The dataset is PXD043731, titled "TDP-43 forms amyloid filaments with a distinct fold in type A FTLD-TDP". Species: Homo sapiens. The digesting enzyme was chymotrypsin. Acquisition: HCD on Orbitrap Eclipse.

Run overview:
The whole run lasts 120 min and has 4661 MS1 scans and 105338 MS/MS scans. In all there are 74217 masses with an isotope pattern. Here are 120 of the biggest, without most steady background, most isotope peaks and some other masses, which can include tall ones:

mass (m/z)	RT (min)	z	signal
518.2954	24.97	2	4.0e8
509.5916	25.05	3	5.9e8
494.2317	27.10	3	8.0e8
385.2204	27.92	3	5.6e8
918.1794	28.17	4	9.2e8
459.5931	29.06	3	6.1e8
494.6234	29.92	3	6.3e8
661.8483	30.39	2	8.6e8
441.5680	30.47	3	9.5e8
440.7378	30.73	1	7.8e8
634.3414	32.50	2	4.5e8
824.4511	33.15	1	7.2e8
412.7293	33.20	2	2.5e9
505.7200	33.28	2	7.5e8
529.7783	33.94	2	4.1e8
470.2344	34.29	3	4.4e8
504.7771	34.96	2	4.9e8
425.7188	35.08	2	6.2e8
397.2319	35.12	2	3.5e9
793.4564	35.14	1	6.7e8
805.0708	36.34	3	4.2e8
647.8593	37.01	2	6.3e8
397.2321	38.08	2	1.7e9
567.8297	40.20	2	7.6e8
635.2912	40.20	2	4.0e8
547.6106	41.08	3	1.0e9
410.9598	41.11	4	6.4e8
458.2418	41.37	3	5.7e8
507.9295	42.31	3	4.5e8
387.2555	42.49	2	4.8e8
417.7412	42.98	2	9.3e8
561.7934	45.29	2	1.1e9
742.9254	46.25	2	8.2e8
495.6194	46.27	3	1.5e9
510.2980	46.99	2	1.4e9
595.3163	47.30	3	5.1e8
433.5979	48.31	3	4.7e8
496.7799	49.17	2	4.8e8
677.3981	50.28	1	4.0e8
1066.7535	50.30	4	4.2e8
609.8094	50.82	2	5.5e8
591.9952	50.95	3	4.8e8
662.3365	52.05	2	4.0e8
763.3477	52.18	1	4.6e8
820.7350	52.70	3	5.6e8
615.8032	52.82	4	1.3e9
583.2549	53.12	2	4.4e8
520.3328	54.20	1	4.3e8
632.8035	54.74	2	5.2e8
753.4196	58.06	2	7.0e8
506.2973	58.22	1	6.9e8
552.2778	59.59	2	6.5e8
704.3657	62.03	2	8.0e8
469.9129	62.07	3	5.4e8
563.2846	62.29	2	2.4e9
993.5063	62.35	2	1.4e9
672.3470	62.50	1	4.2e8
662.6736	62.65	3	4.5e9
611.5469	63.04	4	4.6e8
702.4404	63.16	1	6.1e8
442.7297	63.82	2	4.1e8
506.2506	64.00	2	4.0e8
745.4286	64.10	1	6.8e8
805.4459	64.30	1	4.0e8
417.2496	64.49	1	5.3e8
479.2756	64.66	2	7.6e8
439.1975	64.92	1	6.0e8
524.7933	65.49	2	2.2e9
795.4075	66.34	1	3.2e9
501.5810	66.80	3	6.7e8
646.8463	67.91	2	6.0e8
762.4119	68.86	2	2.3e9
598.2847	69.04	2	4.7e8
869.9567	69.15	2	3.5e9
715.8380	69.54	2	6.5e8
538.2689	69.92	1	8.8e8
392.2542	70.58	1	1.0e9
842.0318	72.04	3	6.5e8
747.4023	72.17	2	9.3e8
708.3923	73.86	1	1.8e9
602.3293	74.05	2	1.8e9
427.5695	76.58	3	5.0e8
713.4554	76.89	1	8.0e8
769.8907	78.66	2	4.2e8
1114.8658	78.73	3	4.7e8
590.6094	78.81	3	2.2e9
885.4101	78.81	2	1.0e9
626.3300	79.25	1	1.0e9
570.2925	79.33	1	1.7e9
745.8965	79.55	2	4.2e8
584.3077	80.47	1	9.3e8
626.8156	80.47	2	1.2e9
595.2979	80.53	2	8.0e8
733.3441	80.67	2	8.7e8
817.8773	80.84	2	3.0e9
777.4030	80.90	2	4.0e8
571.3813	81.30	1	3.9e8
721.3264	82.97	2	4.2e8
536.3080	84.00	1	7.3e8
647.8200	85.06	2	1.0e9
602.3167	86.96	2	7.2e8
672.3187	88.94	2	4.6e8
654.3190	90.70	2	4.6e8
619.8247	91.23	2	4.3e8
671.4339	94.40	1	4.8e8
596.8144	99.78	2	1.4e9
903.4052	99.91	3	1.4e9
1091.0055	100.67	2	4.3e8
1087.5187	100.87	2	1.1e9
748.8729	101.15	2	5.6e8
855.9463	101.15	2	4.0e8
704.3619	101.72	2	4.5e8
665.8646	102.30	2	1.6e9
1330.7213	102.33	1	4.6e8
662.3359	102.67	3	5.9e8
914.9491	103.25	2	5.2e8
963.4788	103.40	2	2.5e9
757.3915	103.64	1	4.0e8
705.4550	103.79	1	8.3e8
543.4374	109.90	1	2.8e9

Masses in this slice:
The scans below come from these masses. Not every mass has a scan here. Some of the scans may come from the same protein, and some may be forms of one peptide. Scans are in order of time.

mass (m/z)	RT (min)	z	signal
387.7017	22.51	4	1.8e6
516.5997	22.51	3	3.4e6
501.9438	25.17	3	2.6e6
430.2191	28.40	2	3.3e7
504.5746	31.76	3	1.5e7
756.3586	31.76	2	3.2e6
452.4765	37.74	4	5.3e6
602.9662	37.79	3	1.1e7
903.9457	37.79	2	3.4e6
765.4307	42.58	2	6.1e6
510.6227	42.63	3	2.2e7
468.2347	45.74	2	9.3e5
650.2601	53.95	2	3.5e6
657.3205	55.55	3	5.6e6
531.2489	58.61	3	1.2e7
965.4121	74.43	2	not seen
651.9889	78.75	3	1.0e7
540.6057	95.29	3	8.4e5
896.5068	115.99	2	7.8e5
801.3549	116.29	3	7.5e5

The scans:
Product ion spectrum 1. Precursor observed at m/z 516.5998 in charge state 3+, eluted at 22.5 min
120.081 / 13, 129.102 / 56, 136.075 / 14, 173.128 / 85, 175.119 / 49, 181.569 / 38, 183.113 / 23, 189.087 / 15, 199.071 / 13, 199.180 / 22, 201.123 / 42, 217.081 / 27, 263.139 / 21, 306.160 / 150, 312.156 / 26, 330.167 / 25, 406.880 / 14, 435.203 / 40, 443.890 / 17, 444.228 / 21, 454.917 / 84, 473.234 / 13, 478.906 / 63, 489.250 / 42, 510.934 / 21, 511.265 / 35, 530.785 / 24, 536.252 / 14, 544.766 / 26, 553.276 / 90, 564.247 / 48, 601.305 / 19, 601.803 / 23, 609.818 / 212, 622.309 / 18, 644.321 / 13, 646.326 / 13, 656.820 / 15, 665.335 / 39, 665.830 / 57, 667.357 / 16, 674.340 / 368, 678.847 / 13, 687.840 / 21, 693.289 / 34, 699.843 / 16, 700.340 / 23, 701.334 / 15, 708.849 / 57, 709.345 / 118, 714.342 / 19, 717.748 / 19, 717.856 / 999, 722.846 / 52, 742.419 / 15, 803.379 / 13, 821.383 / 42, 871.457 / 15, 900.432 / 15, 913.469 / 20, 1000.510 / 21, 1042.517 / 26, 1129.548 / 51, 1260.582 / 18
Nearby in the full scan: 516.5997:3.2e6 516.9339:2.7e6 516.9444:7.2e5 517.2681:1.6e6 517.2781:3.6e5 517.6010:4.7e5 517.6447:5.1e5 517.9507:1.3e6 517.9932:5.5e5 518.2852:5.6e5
Fragment annotation: 175.119: y1 +R | 306.160: y2 +M | 435.203: y3 +E | 564.247: y4 +E | 693.289: y5 +E | 821.383: y6 +K | 489.250: y7²⁺ +R | 553.276: y8²⁺ +Q | 609.818: y9²⁺ +L | 406.880: y9³⁺ | 674.340: y10²⁺ +E | 717.856: y11²⁺ +S | 478.906: y11³⁺ | 201.123: b2 +LS | 330.167: b3 +E | 803.379: y6-H2O | 544.766: y8-NH3²⁺ | 601.305: y9-NH3²⁺ | 665.335: y10-H2O²⁺ | 665.830: y10-NH3²⁺ | 708.849: y11-H2O²⁺ | 709.345: y11-NH3²⁺ | 183.113: b2-H2O | 312.156: b3-H2O | 173.128: a2 | 189.087: internal-SE-CO | 199.071: internal-SE-H2O | 217.081: internal-SE | 601.803: y9-NH3²⁺ 13C
Putative peptide: LSELQRKEEEMR
Match confidence: 99%
Lower-ranked matches: none
Protein: Septin-8 (SEPTIN8, Q92599)

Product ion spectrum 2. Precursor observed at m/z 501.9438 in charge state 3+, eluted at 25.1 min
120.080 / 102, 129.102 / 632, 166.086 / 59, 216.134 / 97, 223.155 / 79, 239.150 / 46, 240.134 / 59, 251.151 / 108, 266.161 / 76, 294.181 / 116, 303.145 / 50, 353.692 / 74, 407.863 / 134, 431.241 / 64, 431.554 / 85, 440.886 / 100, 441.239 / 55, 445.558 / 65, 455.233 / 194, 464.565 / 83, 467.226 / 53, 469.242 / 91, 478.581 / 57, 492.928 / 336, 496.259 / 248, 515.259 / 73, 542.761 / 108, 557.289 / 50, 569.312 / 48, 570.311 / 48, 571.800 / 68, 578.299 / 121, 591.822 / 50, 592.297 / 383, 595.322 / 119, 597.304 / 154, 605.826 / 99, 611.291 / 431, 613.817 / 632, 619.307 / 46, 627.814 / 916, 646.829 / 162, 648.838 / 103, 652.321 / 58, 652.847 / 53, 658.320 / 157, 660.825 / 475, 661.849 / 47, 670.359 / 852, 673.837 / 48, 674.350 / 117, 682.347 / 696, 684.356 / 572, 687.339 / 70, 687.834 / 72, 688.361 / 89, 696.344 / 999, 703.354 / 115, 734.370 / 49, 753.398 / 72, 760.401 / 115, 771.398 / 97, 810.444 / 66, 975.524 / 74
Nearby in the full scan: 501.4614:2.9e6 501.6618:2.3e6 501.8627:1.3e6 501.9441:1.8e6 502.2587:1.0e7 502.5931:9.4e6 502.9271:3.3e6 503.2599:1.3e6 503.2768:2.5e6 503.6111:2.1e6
Fragment annotation: 166.086: y1 +F | 294.181: y2 +K | 431.241: y3 +H | 760.401: y6 +SEL | 975.524: y8 +SK | 652.847: y11²⁺ +DTI | 688.361: y12²⁺ +A | 605.826: b11²⁺ | 120.080: imm. F
Putative peptide: KADTISKSELHKF
Match confidence: 90%
Lower-ranked matches: none
Protein: Septin-8 (SEPTIN8, Q92599)

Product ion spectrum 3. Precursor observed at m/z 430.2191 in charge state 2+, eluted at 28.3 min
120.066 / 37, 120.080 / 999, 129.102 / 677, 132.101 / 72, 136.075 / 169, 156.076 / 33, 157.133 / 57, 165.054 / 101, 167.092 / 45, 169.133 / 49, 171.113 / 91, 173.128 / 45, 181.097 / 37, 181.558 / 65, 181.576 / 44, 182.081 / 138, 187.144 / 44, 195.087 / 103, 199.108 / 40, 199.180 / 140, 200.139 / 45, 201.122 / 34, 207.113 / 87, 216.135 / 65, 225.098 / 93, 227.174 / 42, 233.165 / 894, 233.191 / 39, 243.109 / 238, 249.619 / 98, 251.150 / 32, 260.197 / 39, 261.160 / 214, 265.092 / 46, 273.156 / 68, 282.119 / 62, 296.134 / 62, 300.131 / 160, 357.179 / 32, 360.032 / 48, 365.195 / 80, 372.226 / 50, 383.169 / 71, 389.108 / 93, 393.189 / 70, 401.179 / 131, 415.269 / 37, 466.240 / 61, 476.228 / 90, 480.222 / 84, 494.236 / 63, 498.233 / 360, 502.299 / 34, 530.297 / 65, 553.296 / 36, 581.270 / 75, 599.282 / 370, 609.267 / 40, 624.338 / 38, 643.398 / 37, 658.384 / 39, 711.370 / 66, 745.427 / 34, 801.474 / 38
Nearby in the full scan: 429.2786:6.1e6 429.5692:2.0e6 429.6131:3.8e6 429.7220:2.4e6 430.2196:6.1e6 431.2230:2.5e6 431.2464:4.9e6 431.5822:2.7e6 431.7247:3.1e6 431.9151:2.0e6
Fragment annotation: 243.109: y2 +HS | 300.131: y3 +G | 401.179: y4 +T | 498.233: y5 +P | 249.619: y5²⁺ | 599.282: y6 +T | 261.160: b2 +FI | 225.098: y2-H2O | 282.119: y3-H2O | 383.169: y4-H2O | 480.222: y5-H2O | 581.270: y6-H2O | 233.165: a2 | 167.092: internal-GH-CO | 171.113: internal-TP-CO | 181.097: internal-TP-H2O | 195.087: internal-GH | 199.108: internal-TP | 296.134: internal-TGH | 357.179: internal-TPTG | 393.189: internal-PTGH | 120.080: imm. F
Putative peptide: FITPTGHS
Match confidence: 99%
Lower-ranked matches: none
Protein: Septin-8 (SEPTIN8, Q92599)

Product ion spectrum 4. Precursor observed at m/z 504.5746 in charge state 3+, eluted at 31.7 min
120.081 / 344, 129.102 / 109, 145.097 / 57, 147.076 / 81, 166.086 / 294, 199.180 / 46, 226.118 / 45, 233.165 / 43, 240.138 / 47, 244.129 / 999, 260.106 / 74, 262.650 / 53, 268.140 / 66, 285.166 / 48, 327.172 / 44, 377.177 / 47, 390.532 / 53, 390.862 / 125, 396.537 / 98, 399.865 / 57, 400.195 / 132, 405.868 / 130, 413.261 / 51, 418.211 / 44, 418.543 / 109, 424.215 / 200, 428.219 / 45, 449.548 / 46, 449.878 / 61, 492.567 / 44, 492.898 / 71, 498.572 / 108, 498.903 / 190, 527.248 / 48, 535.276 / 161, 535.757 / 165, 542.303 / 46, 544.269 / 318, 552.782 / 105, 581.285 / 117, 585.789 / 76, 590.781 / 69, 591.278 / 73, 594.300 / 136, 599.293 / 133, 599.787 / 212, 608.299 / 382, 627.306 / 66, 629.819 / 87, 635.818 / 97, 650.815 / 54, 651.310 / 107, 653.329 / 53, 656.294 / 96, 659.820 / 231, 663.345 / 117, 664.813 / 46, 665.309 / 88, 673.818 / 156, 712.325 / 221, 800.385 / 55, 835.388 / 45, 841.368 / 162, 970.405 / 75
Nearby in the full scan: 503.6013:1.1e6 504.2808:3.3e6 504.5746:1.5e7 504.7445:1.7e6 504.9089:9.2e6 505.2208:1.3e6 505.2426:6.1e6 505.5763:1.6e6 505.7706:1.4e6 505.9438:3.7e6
Fragment annotation: 166.086: y1 +F | 581.285: y4 +RQM | 712.325: y5 +M | 841.368: y6 +E | 970.405: y7 +E | 285.166: b2 +QR | 413.261: b3 +K | 542.303: b4 +E | 800.385: b6 +EE | 544.269: b8²⁺ +MR | 608.299: b9²⁺ +Q | 673.818: b10²⁺ +M | 268.140: b2-NH3 | 262.650: b4-H2O²⁺ | 653.329: b5-H2O | 327.172: b5-H2O²⁺ | 535.757: b8-NH3²⁺ | 599.293: b9-H2O²⁺ | 599.787: b9-NH3²⁺ | 664.813: b10-H2O²⁺ | 665.309: b10-NH3²⁺ | 498.572: p-H2O³⁺ | 498.903: p-NH3³⁺ | 260.106: internal-QM | 120.081: imm. F
Putative peptide: QRKEEEMRQMF
Match confidence: 99%
Lower-ranked matches: none
Protein: Septin-8 (SEPTIN8, Q92599)

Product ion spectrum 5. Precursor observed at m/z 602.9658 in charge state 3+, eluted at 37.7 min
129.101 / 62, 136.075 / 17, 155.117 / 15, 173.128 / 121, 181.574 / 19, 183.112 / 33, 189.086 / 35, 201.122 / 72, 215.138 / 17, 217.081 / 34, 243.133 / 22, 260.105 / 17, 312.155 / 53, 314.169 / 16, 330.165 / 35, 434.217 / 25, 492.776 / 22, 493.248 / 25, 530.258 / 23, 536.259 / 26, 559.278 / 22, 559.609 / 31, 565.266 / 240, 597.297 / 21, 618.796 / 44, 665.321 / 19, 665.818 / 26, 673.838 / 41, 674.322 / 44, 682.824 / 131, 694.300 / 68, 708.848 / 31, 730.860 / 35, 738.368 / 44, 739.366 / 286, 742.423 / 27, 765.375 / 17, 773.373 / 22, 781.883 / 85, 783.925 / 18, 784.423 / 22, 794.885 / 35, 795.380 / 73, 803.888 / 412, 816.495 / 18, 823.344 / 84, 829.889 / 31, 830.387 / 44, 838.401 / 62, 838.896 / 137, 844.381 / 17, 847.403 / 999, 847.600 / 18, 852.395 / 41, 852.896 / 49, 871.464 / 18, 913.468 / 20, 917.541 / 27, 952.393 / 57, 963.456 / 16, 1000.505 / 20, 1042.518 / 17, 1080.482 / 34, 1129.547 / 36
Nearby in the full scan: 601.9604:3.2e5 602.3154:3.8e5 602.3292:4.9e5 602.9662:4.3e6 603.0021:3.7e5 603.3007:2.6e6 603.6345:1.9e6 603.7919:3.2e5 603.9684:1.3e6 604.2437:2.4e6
Relative to scan 1, the neutral mass is about 259.10 Da heavier. Shared peaks include that scan's b2 and b3. Moved by the same mass: that scan's y1 to 434.217 (y3 here), y3 to 694.300 (y5 here), y4 to 823.344 (y6 here), y5 to 952.393 (y7 here), y6 to 1080.482 (y8 here).
Fragment annotation: 434.217: y3 +RQM | 694.300: y5 +EM | 823.344: y6 +E | 952.393: y7 +E | 1080.482: y8 +K | 618.796: y9²⁺ +R | 682.824: y10²⁺ +Q | 739.366: y11²⁺ +L | 493.248: y11³⁺ | 803.888: y12²⁺ +E | 536.259: y12³⁺ | 847.403: y13²⁺ +S | 201.122: b2 +LS | 330.165: b3 +E | 492.776: b8²⁺ | 260.105: y2-H2O | 794.885: y12-H2O²⁺ | 795.380: y12-NH3²⁺ | 838.401: y13-H2O²⁺ | 838.896: y13-NH3²⁺ | 183.112: b2-H2O | 312.155: b3-H2O | 173.128: a2 | 189.086: internal-SE-CO | 215.138: internal-EL-CO | 217.081: internal-SE | 243.133: internal-EL
Putative peptide: LSELQRKEEEMRQM
Match confidence: 99%
Lower-ranked matches: none
Protein: Septin-8 (SEPTIN8, Q92599)

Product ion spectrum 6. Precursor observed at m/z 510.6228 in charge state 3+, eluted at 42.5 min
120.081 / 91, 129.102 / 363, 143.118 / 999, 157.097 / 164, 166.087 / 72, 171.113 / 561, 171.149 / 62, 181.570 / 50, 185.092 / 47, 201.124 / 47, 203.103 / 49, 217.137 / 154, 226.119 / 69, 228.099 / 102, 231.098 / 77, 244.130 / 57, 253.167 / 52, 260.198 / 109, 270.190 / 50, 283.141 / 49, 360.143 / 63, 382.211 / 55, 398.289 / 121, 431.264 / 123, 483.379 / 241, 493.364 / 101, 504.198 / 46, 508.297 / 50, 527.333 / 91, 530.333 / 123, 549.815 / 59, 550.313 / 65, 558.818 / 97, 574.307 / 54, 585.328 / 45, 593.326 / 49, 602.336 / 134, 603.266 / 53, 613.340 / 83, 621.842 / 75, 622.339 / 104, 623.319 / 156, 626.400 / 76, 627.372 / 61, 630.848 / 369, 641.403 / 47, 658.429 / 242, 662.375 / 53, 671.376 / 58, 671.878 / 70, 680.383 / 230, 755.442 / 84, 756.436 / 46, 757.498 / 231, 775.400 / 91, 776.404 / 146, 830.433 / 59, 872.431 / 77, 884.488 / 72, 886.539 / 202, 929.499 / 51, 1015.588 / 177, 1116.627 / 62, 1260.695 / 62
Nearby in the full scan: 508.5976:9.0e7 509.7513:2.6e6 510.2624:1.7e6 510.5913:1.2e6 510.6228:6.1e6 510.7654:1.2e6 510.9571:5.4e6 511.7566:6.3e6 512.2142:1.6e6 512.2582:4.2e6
Fragment annotation: 260.198: y2 +KL | 431.264: y4 +GN | 530.333: y5 +V | 658.429: y6 +K | 757.498: y7 +V | 886.539: y8 +E | 1015.588: y9 +E | 508.297: y9²⁺ | 1116.627: y10 +T | 558.818: y10²⁺ | 602.336: y11²⁺ +S | 1260.695: y12 +G | 630.848: y12²⁺ | 680.383: y13²⁺ +V | 171.113: b2 +AV | 872.431: b9 | 550.313: b11²⁺ +KV | 641.403: y6-NH3 | 549.815: y10-H2O²⁺ | 593.326: y11-H2O²⁺ | 621.842: y12-H2O²⁺ | 622.339: y12-NH3²⁺ | 671.376: y13-H2O²⁺ | 143.118: a2 | 129.102: internal-VG-CO | 157.097: internal-VG | 203.103: internal-TE-CO | 226.119: internal-VGS-H2O | 231.098: internal-TE | 244.130: internal-VGS | 360.143: internal-TEE | 671.878: y13-H2O²⁺ 13C
Putative peptide: AVVGSTEEVKVGNKL
Match confidence: 99%
Lower-ranked matches: none
Protein: Septin-8 (SEPTIN8, Q92599)

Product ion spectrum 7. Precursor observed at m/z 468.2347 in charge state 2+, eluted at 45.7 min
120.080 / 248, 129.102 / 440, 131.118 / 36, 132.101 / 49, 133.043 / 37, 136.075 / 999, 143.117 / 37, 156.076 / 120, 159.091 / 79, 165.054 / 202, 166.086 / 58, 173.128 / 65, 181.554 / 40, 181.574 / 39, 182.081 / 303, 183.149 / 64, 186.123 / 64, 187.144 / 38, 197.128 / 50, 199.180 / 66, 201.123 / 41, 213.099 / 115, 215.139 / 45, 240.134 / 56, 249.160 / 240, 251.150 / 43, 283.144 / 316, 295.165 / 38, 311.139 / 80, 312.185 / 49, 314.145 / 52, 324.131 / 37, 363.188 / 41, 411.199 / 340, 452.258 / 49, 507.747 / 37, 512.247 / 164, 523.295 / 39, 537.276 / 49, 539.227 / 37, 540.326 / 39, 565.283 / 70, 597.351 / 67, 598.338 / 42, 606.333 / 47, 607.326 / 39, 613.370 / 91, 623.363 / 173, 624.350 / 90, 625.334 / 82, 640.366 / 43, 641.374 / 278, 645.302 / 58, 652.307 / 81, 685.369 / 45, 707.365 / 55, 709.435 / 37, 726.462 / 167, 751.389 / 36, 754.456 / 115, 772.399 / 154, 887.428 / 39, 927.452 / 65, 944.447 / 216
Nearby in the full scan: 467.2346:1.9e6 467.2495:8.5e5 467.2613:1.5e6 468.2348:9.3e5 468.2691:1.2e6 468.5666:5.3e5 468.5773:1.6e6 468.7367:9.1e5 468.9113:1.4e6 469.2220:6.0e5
Fragment annotation: 156.076: y1 +H | 213.099: y2 +G | 314.145: y3 +T | 411.199: y4 +P | 512.247: y5 +T | 625.334: y6 +I | 772.399: y7 +F | 311.139: b2 +YF | 607.326: y6-H2O | 283.144: a2 | 120.080: imm. F | 136.075: imm. Y
Putative peptide: YFITPTGH
Match confidence: 99%
Lower-ranked matches: none
Protein: Septin-8 (SEPTIN8, Q92599)

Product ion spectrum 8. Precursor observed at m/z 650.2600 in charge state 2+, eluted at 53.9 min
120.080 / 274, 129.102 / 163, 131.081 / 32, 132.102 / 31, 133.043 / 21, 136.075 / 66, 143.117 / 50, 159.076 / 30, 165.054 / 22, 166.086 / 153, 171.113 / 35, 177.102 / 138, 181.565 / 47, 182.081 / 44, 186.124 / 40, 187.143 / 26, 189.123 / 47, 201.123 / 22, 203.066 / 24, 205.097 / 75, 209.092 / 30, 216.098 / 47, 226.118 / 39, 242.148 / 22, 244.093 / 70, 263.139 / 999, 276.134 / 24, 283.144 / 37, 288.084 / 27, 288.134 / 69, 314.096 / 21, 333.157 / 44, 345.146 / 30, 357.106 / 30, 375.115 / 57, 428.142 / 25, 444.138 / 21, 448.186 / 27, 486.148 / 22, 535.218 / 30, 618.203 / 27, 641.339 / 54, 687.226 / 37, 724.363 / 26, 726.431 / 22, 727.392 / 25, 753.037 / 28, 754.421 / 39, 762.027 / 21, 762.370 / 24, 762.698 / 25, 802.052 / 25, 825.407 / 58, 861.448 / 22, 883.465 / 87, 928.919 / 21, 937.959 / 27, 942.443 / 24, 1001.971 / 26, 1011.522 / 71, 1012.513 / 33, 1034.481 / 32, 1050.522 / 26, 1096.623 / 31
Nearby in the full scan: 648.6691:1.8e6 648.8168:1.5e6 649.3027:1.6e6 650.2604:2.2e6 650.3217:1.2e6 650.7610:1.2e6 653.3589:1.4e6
Fragment annotation: 166.086: y1 +F | 263.139: y2 +P | 205.097: b2 +GF | 333.157: b3 +Q | 448.186: b4 +D | 535.218: b5 +S | 177.102: a2 | 203.066: internal-DS | 216.098: internal-SQ | 226.118: internal-QP | 244.093: internal-QD | 276.134: internal-FQ | 288.084: internal-DGD | 375.115: internal-DSDG | 120.080: imm. F
Putative peptide: GFQDSDGDSQPF
Match confidence: 99%
Lower-ranked matches: none
Protein: Septin-8 (SEPTIN8, Q92599)

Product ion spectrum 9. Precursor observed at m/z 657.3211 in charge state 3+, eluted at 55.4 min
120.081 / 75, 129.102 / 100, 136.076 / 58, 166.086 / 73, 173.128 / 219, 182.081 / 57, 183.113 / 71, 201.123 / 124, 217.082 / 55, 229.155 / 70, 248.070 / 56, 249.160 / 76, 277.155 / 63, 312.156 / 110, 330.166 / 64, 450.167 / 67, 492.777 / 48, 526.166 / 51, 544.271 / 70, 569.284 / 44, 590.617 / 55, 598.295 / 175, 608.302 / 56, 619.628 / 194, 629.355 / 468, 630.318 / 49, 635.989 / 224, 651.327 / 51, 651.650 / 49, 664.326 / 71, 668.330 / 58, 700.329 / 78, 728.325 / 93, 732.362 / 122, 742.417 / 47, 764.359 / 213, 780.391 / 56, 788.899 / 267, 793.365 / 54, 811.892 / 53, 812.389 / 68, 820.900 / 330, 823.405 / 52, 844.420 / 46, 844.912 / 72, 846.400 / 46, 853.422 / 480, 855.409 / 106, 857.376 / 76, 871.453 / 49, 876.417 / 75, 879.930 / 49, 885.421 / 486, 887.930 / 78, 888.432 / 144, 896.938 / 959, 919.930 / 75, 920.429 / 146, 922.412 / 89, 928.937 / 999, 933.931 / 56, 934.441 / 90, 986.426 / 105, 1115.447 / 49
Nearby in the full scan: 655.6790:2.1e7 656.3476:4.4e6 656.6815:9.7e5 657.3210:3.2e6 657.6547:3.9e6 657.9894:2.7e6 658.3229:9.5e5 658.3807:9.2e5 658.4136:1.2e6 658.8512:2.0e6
Relative to scan 5, the neutral mass is about 163.07 Da heavier. The peaks in common include scan 5's b2, b3 and b8²⁺. Shifted by that mass, divided by the ion's charge: that scan's y5 to 857.376 (y6 here), y6 to 986.426 (y7 here), y7 to 1115.447 (y8 here), y9²⁺ to 700.329 (y10²⁺ here), y10²⁺ to 764.359 (y11²⁺ here).
Fragment annotation: 166.086: y1 +F | 728.325: y5 | 857.376: y6 +E | 986.426: y7 +E | 1115.447: y8 +E | 700.329: y10²⁺ +RK | 764.359: y11²⁺ +Q | 820.900: y12²⁺ +L | 885.421: y13²⁺ +E | 590.617: y13³⁺ | 928.937: y14²⁺ +S | 619.628: y14³⁺ | 201.123: b2 +LS | 330.166: b3 +E | 492.777: b8²⁺ | 664.326: y5-CH4SO | 793.365: y6-CH4SO | 922.412: y7-CH4SO | 668.330: y10-CH4SO²⁺ | 732.362: y11-CH4SO²⁺ | 788.899: y12-CH4SO²⁺ | 811.892: y12-H2O²⁺ | 812.389: y12-NH3²⁺ | 853.422: y13-CH4SO²⁺ | 876.417: y13-H2O²⁺ | 896.938: y14-CH4SO²⁺ | 919.930: y14-H2O²⁺ | 920.429: y14-NH3²⁺ | 183.113: b2-H2O | 312.156: b3-H2O | 173.128: a2 | 635.989: p-CH4SO³⁺ | 651.327: p-H2O³⁺ | 651.650: p-NH3³⁺ | 217.082: internal-SE | 120.081: imm. F
Putative peptide: LSELQRKEEEM(+15.99)RQMF
Match confidence: 50%
Lower-ranked matches: LSELQRKEEEMRQM(+15.99)F (prob. 45%)
Too few site-determining ions to place the modification firmly.
Protein: Septin-8 (SEPTIN8, Q92599)

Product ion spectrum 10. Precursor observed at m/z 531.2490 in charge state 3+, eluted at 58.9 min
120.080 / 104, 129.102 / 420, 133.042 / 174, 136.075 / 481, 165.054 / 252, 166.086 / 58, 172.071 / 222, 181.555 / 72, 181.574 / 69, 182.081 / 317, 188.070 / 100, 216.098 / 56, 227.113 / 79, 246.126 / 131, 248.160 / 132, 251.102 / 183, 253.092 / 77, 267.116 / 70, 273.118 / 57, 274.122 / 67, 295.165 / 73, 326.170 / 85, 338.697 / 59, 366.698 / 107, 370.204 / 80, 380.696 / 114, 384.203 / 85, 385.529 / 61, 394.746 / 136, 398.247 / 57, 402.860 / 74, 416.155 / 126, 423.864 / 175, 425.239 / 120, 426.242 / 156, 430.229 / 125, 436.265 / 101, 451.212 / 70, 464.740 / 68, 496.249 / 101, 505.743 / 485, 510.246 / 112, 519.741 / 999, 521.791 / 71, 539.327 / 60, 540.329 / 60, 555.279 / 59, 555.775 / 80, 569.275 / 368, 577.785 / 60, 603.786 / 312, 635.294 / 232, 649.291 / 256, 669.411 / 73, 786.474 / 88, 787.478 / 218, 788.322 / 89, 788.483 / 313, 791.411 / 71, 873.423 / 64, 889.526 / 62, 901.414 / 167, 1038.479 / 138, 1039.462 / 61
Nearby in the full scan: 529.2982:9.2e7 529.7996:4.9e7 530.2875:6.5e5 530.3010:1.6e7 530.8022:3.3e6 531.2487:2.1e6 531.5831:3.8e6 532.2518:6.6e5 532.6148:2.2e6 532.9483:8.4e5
Fragment annotation: 182.081: y1 +Y | 295.165: y2 +L | 416.155: b3 +DYH | 901.414: b7 | 451.212: b7²⁺ | 1038.479: b8 +H | 519.741: b8²⁺ | 569.275: b9²⁺ +V | 649.291: b10²⁺ +C(+57.02) | 251.102: a2 | 873.423: a7 | 510.246: internal-IHVC(+57.02) | 133.042: imm. C(cam) | 136.075: imm. Y
Putative peptide: DYHDTRIHVC(+57.02)LY
Match confidence: 99%
Lower-ranked matches: none
Protein: Septin-8 (SEPTIN8, Q92599)

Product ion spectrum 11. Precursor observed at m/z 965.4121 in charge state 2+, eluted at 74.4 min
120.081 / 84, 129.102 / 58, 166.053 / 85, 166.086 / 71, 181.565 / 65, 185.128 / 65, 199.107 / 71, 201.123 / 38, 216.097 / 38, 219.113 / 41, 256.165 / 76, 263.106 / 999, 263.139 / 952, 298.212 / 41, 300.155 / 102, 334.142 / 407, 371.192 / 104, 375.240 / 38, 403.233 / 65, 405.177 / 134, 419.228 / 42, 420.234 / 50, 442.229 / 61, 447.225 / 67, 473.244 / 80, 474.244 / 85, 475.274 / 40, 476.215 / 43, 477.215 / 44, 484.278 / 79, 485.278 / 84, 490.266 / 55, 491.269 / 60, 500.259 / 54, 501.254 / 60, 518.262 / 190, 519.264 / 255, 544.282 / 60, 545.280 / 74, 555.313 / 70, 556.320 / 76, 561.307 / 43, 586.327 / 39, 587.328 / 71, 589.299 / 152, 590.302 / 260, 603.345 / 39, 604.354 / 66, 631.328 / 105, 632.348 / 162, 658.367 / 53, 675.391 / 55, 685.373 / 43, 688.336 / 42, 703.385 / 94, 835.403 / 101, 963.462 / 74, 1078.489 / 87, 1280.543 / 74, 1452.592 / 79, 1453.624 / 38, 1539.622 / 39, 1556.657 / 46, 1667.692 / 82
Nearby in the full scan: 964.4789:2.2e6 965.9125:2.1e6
Relative to scan 8, this peptide measures about 630.30 Da heavier. Recurring here: scan 8's y1 and y2. Moved by the same mass: that scan's b2 to 835.403 (b7 here), b3 to 963.462 (b8 here), b4 to 1078.489 (b9 here).
Fragment annotation: 166.086: y1 +F | 263.139: y2 +P | 688.336: b6 | 835.403: b7 +F | 963.462: b8 +Q | 1078.489: b9 +D | 1280.543: b11 +SD | 1452.592: b13 +GD | 1539.622: b14 +S | 1667.692: b15 +Q | 120.081: imm. F
Putative peptide: KLEEMGFQDSDGDSQPF
Match confidence: 99%
Lower-ranked matches: none
Protein: Septin-8 (SEPTIN8, Q92599)

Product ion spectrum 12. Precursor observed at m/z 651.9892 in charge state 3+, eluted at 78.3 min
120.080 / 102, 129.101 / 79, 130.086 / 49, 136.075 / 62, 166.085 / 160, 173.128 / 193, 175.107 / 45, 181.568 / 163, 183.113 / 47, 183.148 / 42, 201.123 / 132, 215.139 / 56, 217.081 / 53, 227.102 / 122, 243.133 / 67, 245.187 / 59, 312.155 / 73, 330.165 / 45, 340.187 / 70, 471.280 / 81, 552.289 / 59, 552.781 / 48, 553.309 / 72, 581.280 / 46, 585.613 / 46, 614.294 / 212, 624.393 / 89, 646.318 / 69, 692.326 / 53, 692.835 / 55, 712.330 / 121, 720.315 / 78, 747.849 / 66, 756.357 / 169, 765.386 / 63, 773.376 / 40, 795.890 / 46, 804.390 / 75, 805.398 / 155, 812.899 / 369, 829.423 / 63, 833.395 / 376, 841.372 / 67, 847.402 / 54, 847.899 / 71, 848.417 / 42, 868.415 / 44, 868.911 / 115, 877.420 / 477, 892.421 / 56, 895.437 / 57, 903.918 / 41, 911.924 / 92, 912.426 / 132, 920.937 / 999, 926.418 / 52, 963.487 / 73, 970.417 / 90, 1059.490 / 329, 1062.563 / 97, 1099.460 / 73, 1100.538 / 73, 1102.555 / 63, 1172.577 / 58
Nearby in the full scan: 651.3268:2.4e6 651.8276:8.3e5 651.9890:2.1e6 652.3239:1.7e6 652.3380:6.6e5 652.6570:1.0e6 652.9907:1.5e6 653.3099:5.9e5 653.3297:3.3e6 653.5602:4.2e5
Relative to scan 5, the neutral mass is about 147.07 Da heavier. Recurring here: scan 5's b2 and b3. Moved by the same mass, divided by the ion's charge: that scan's y3 to 581.280 (y4 here), y5 to 841.372 (y6 here), y6 to 970.417 (y7 here), y7 to 1099.460 (y8 here), y9²⁺ to 692.326 (y10²⁺ here).
Fragment annotation: 166.085: y1 +F | 581.280: y4 +RQM | 712.330: y5 +M | 841.372: y6 +E | 970.417: y7 +E | 1099.460: y8 +E | 692.326: y10²⁺ +RK | 756.357: y11²⁺ +Q | 812.899: y12²⁺ +L | 877.420: y13²⁺ +E | 920.937: y14²⁺ +S | 614.294: y14³⁺ | 201.123: b2 +LS | 330.165: b3 +E | 765.386: b12²⁺ | 829.423: b13²⁺ +Q | 747.849: y11-NH3²⁺ | 804.390: y12-NH3²⁺ | 868.415: y13-H2O²⁺ | 868.911: y13-NH3²⁺ | 911.924: y14-H2O²⁺ | 912.426: y14-NH3²⁺ | 183.113: b2-H2O | 312.155: b3-H2O | 173.128: a2 | 646.318: p-NH3³⁺ | 215.139: internal-EL-CO | 217.081: internal-SE | 243.133: internal-EL | 120.080: imm. F
Putative peptide: LSELQRKEEEMRQMF
Match confidence: 99%
Lower-ranked matches: none
Protein: Septin-8 (SEPTIN8, Q92599)

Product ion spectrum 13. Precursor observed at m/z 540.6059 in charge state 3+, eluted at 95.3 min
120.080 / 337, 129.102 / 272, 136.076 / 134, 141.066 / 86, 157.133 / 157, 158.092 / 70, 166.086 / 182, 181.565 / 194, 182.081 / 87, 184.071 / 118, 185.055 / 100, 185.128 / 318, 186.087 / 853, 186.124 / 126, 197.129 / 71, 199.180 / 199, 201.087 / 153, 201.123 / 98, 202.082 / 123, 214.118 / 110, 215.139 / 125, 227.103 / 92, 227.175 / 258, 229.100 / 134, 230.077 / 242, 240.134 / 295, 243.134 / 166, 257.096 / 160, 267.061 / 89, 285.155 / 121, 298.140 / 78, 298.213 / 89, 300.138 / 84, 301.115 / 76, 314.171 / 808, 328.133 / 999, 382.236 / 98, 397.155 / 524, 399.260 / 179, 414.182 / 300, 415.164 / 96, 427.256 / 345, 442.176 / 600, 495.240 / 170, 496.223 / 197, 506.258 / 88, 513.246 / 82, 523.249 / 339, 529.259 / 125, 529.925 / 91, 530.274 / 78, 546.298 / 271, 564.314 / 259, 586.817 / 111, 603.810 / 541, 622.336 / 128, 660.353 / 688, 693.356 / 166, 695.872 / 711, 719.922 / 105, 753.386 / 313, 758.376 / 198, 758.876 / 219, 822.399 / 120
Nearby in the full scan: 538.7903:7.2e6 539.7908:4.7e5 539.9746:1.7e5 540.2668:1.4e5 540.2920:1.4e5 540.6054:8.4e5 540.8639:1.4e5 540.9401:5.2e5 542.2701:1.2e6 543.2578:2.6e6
Fragment annotation: 166.086: y1 +F | 564.314: y4 +LRE | 693.356: y5 +E | 822.399: y6 +E | 546.298: y8²⁺ +RL | 603.810: y9²⁺ +D | 660.353: y10²⁺ +L | 695.872: y11²⁺ +A | 753.386: y12²⁺ +D | 230.077: b2 +ND | 301.115: b3 +A | 202.082: a2 | 120.080: imm. F
Putative peptide: NDALDRLEELREF
Match confidence: 99%
Lower-ranked matches: none
Protein: Dystonin (DST, Q03001)

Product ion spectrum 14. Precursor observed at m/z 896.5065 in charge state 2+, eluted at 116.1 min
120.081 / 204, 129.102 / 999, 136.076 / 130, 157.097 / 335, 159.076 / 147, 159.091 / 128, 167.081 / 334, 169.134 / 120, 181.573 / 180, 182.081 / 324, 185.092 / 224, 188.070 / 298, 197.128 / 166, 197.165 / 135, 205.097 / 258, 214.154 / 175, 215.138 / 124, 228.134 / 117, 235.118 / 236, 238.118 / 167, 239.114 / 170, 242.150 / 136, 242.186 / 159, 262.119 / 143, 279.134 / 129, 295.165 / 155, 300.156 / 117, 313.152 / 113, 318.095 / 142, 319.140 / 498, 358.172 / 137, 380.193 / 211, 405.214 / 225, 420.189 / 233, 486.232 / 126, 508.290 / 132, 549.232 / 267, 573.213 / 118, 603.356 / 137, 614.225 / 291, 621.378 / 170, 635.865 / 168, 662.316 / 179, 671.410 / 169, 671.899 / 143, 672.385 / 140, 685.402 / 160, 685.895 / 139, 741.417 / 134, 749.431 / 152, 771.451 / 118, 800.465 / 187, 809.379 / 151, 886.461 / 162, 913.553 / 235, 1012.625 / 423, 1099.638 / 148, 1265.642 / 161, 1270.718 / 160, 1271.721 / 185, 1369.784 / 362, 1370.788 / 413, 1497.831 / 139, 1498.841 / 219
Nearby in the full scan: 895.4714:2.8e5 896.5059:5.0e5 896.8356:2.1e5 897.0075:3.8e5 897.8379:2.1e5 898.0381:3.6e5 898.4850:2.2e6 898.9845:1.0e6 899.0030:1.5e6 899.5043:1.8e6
Fragment annotation: 182.081: y1 +Y | 295.165: y2 +I | 242.186: b2 +KI | 800.465: b7 | 913.553: b8 +L | 1012.625: b9 +V | 1099.638: b10 +S | 1270.718: b12 +NG | 635.865: b12²⁺ | 1369.784: b13 +V | 685.402: b13²⁺ | 1497.831: b14 +Q | 749.431: b14²⁺ | 405.214: y3-H2O | 300.156: internal-GEL | 358.172: internal-VSNG | 136.076: imm. Y | 1271.721: b12 13C | 1370.788: b13 13C | 1498.841: b14 13C
Putative peptide: KIKIMGELVSNGVQIY
Match confidence: 99%
Lower-ranked matches: none
Protein: Septin-8 (SEPTIN8, Q92599)

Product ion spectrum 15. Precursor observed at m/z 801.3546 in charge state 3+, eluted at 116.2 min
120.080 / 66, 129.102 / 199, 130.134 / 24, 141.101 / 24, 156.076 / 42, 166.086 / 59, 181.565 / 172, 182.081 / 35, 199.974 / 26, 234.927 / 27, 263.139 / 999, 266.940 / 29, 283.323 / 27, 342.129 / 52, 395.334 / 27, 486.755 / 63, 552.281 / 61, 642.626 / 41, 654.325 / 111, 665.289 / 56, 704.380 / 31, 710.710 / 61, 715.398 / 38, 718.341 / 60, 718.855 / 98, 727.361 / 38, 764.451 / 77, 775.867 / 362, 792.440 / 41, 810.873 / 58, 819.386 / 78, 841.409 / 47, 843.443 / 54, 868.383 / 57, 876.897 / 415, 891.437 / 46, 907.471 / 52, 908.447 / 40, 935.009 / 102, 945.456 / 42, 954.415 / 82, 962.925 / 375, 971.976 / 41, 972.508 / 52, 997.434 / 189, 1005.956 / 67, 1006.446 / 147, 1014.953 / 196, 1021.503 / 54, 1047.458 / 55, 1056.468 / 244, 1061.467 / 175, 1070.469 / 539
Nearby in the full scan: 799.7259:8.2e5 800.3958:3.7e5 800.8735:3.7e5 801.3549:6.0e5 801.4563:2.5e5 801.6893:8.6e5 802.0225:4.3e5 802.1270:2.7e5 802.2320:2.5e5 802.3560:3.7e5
Fragment annotation: 166.086: y1 +F | 263.139: y2 +P | 972.508: b7 | 486.755: b7²⁺ | 552.281: b8²⁺ +M | 654.325: b10²⁺ +GF | 718.341: b11²⁺ +Q | 775.867: b12²⁺ +D | 819.386: b13²⁺ +S | 876.897: b14²⁺ +D | 962.925: b16²⁺ +GD | 1006.446: b17²⁺ +S | 1070.469: b18²⁺ +Q | 810.873: b13-NH3²⁺ | 868.383: b14-NH3²⁺ | 954.415: b16-NH3²⁺ | 997.434: b17-H2O²⁺ | 1061.467: b18-H2O²⁺ | 120.080: imm. F
Putative peptide: RRC(+57.02)KLEEMGFQDSDGDSQPF
Match confidence: 99%
Lower-ranked matches: none
Protein: Septin-8 (SEPTIN8, Q92599)

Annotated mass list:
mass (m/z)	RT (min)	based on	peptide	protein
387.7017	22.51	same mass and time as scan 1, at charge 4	LSELQRKEEEMR	SEPTIN8
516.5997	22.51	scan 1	LSELQRKEEEMR	SEPTIN8
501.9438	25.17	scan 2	KADTISKSELHKF	SEPTIN8
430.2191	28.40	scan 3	FITPTGHS	SEPTIN8
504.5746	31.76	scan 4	QRKEEEMRQMF	SEPTIN8
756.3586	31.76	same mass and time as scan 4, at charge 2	QRKEEEMRQMF	SEPTIN8
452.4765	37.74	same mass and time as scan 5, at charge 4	LSELQRKEEEMRQM	SEPTIN8
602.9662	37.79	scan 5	LSELQRKEEEMRQM	SEPTIN8
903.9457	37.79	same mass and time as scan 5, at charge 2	LSELQRKEEEMRQM	SEPTIN8
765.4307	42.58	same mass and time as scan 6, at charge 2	AVVGSTEEVKVGNKL	SEPTIN8
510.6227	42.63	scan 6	AVVGSTEEVKVGNKL	SEPTIN8
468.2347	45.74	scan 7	YFITPTGH	SEPTIN8
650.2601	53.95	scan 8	GFQDSDGDSQPF	SEPTIN8
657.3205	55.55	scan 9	LSELQRKEEEM(+15.99)RQMF (site uncertain)	SEPTIN8
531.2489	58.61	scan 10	DYHDTRIHVC(+57.02)LY	SEPTIN8
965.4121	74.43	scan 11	KLEEMGFQDSDGDSQPF	SEPTIN8
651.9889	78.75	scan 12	LSELQRKEEEMRQMF	SEPTIN8
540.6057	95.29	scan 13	NDALDRLEELREF	DST
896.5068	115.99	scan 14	KIKIMGELVSNGVQIY	SEPTIN8
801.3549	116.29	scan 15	RRC(+57.02)KLEEMGFQDSDGDSQPF	SEPTIN8

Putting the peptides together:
- Scans 1, 2, 3, 4, 5, 6, 7, 8, 9, 10, 11, 12, 14 and 15: 13 peptides of Septin-8 (SEPTIN8, Q92599). These scans cover residues 144-163, 187-215, 238-252, 301-320 and 334-348 of its 483 residues.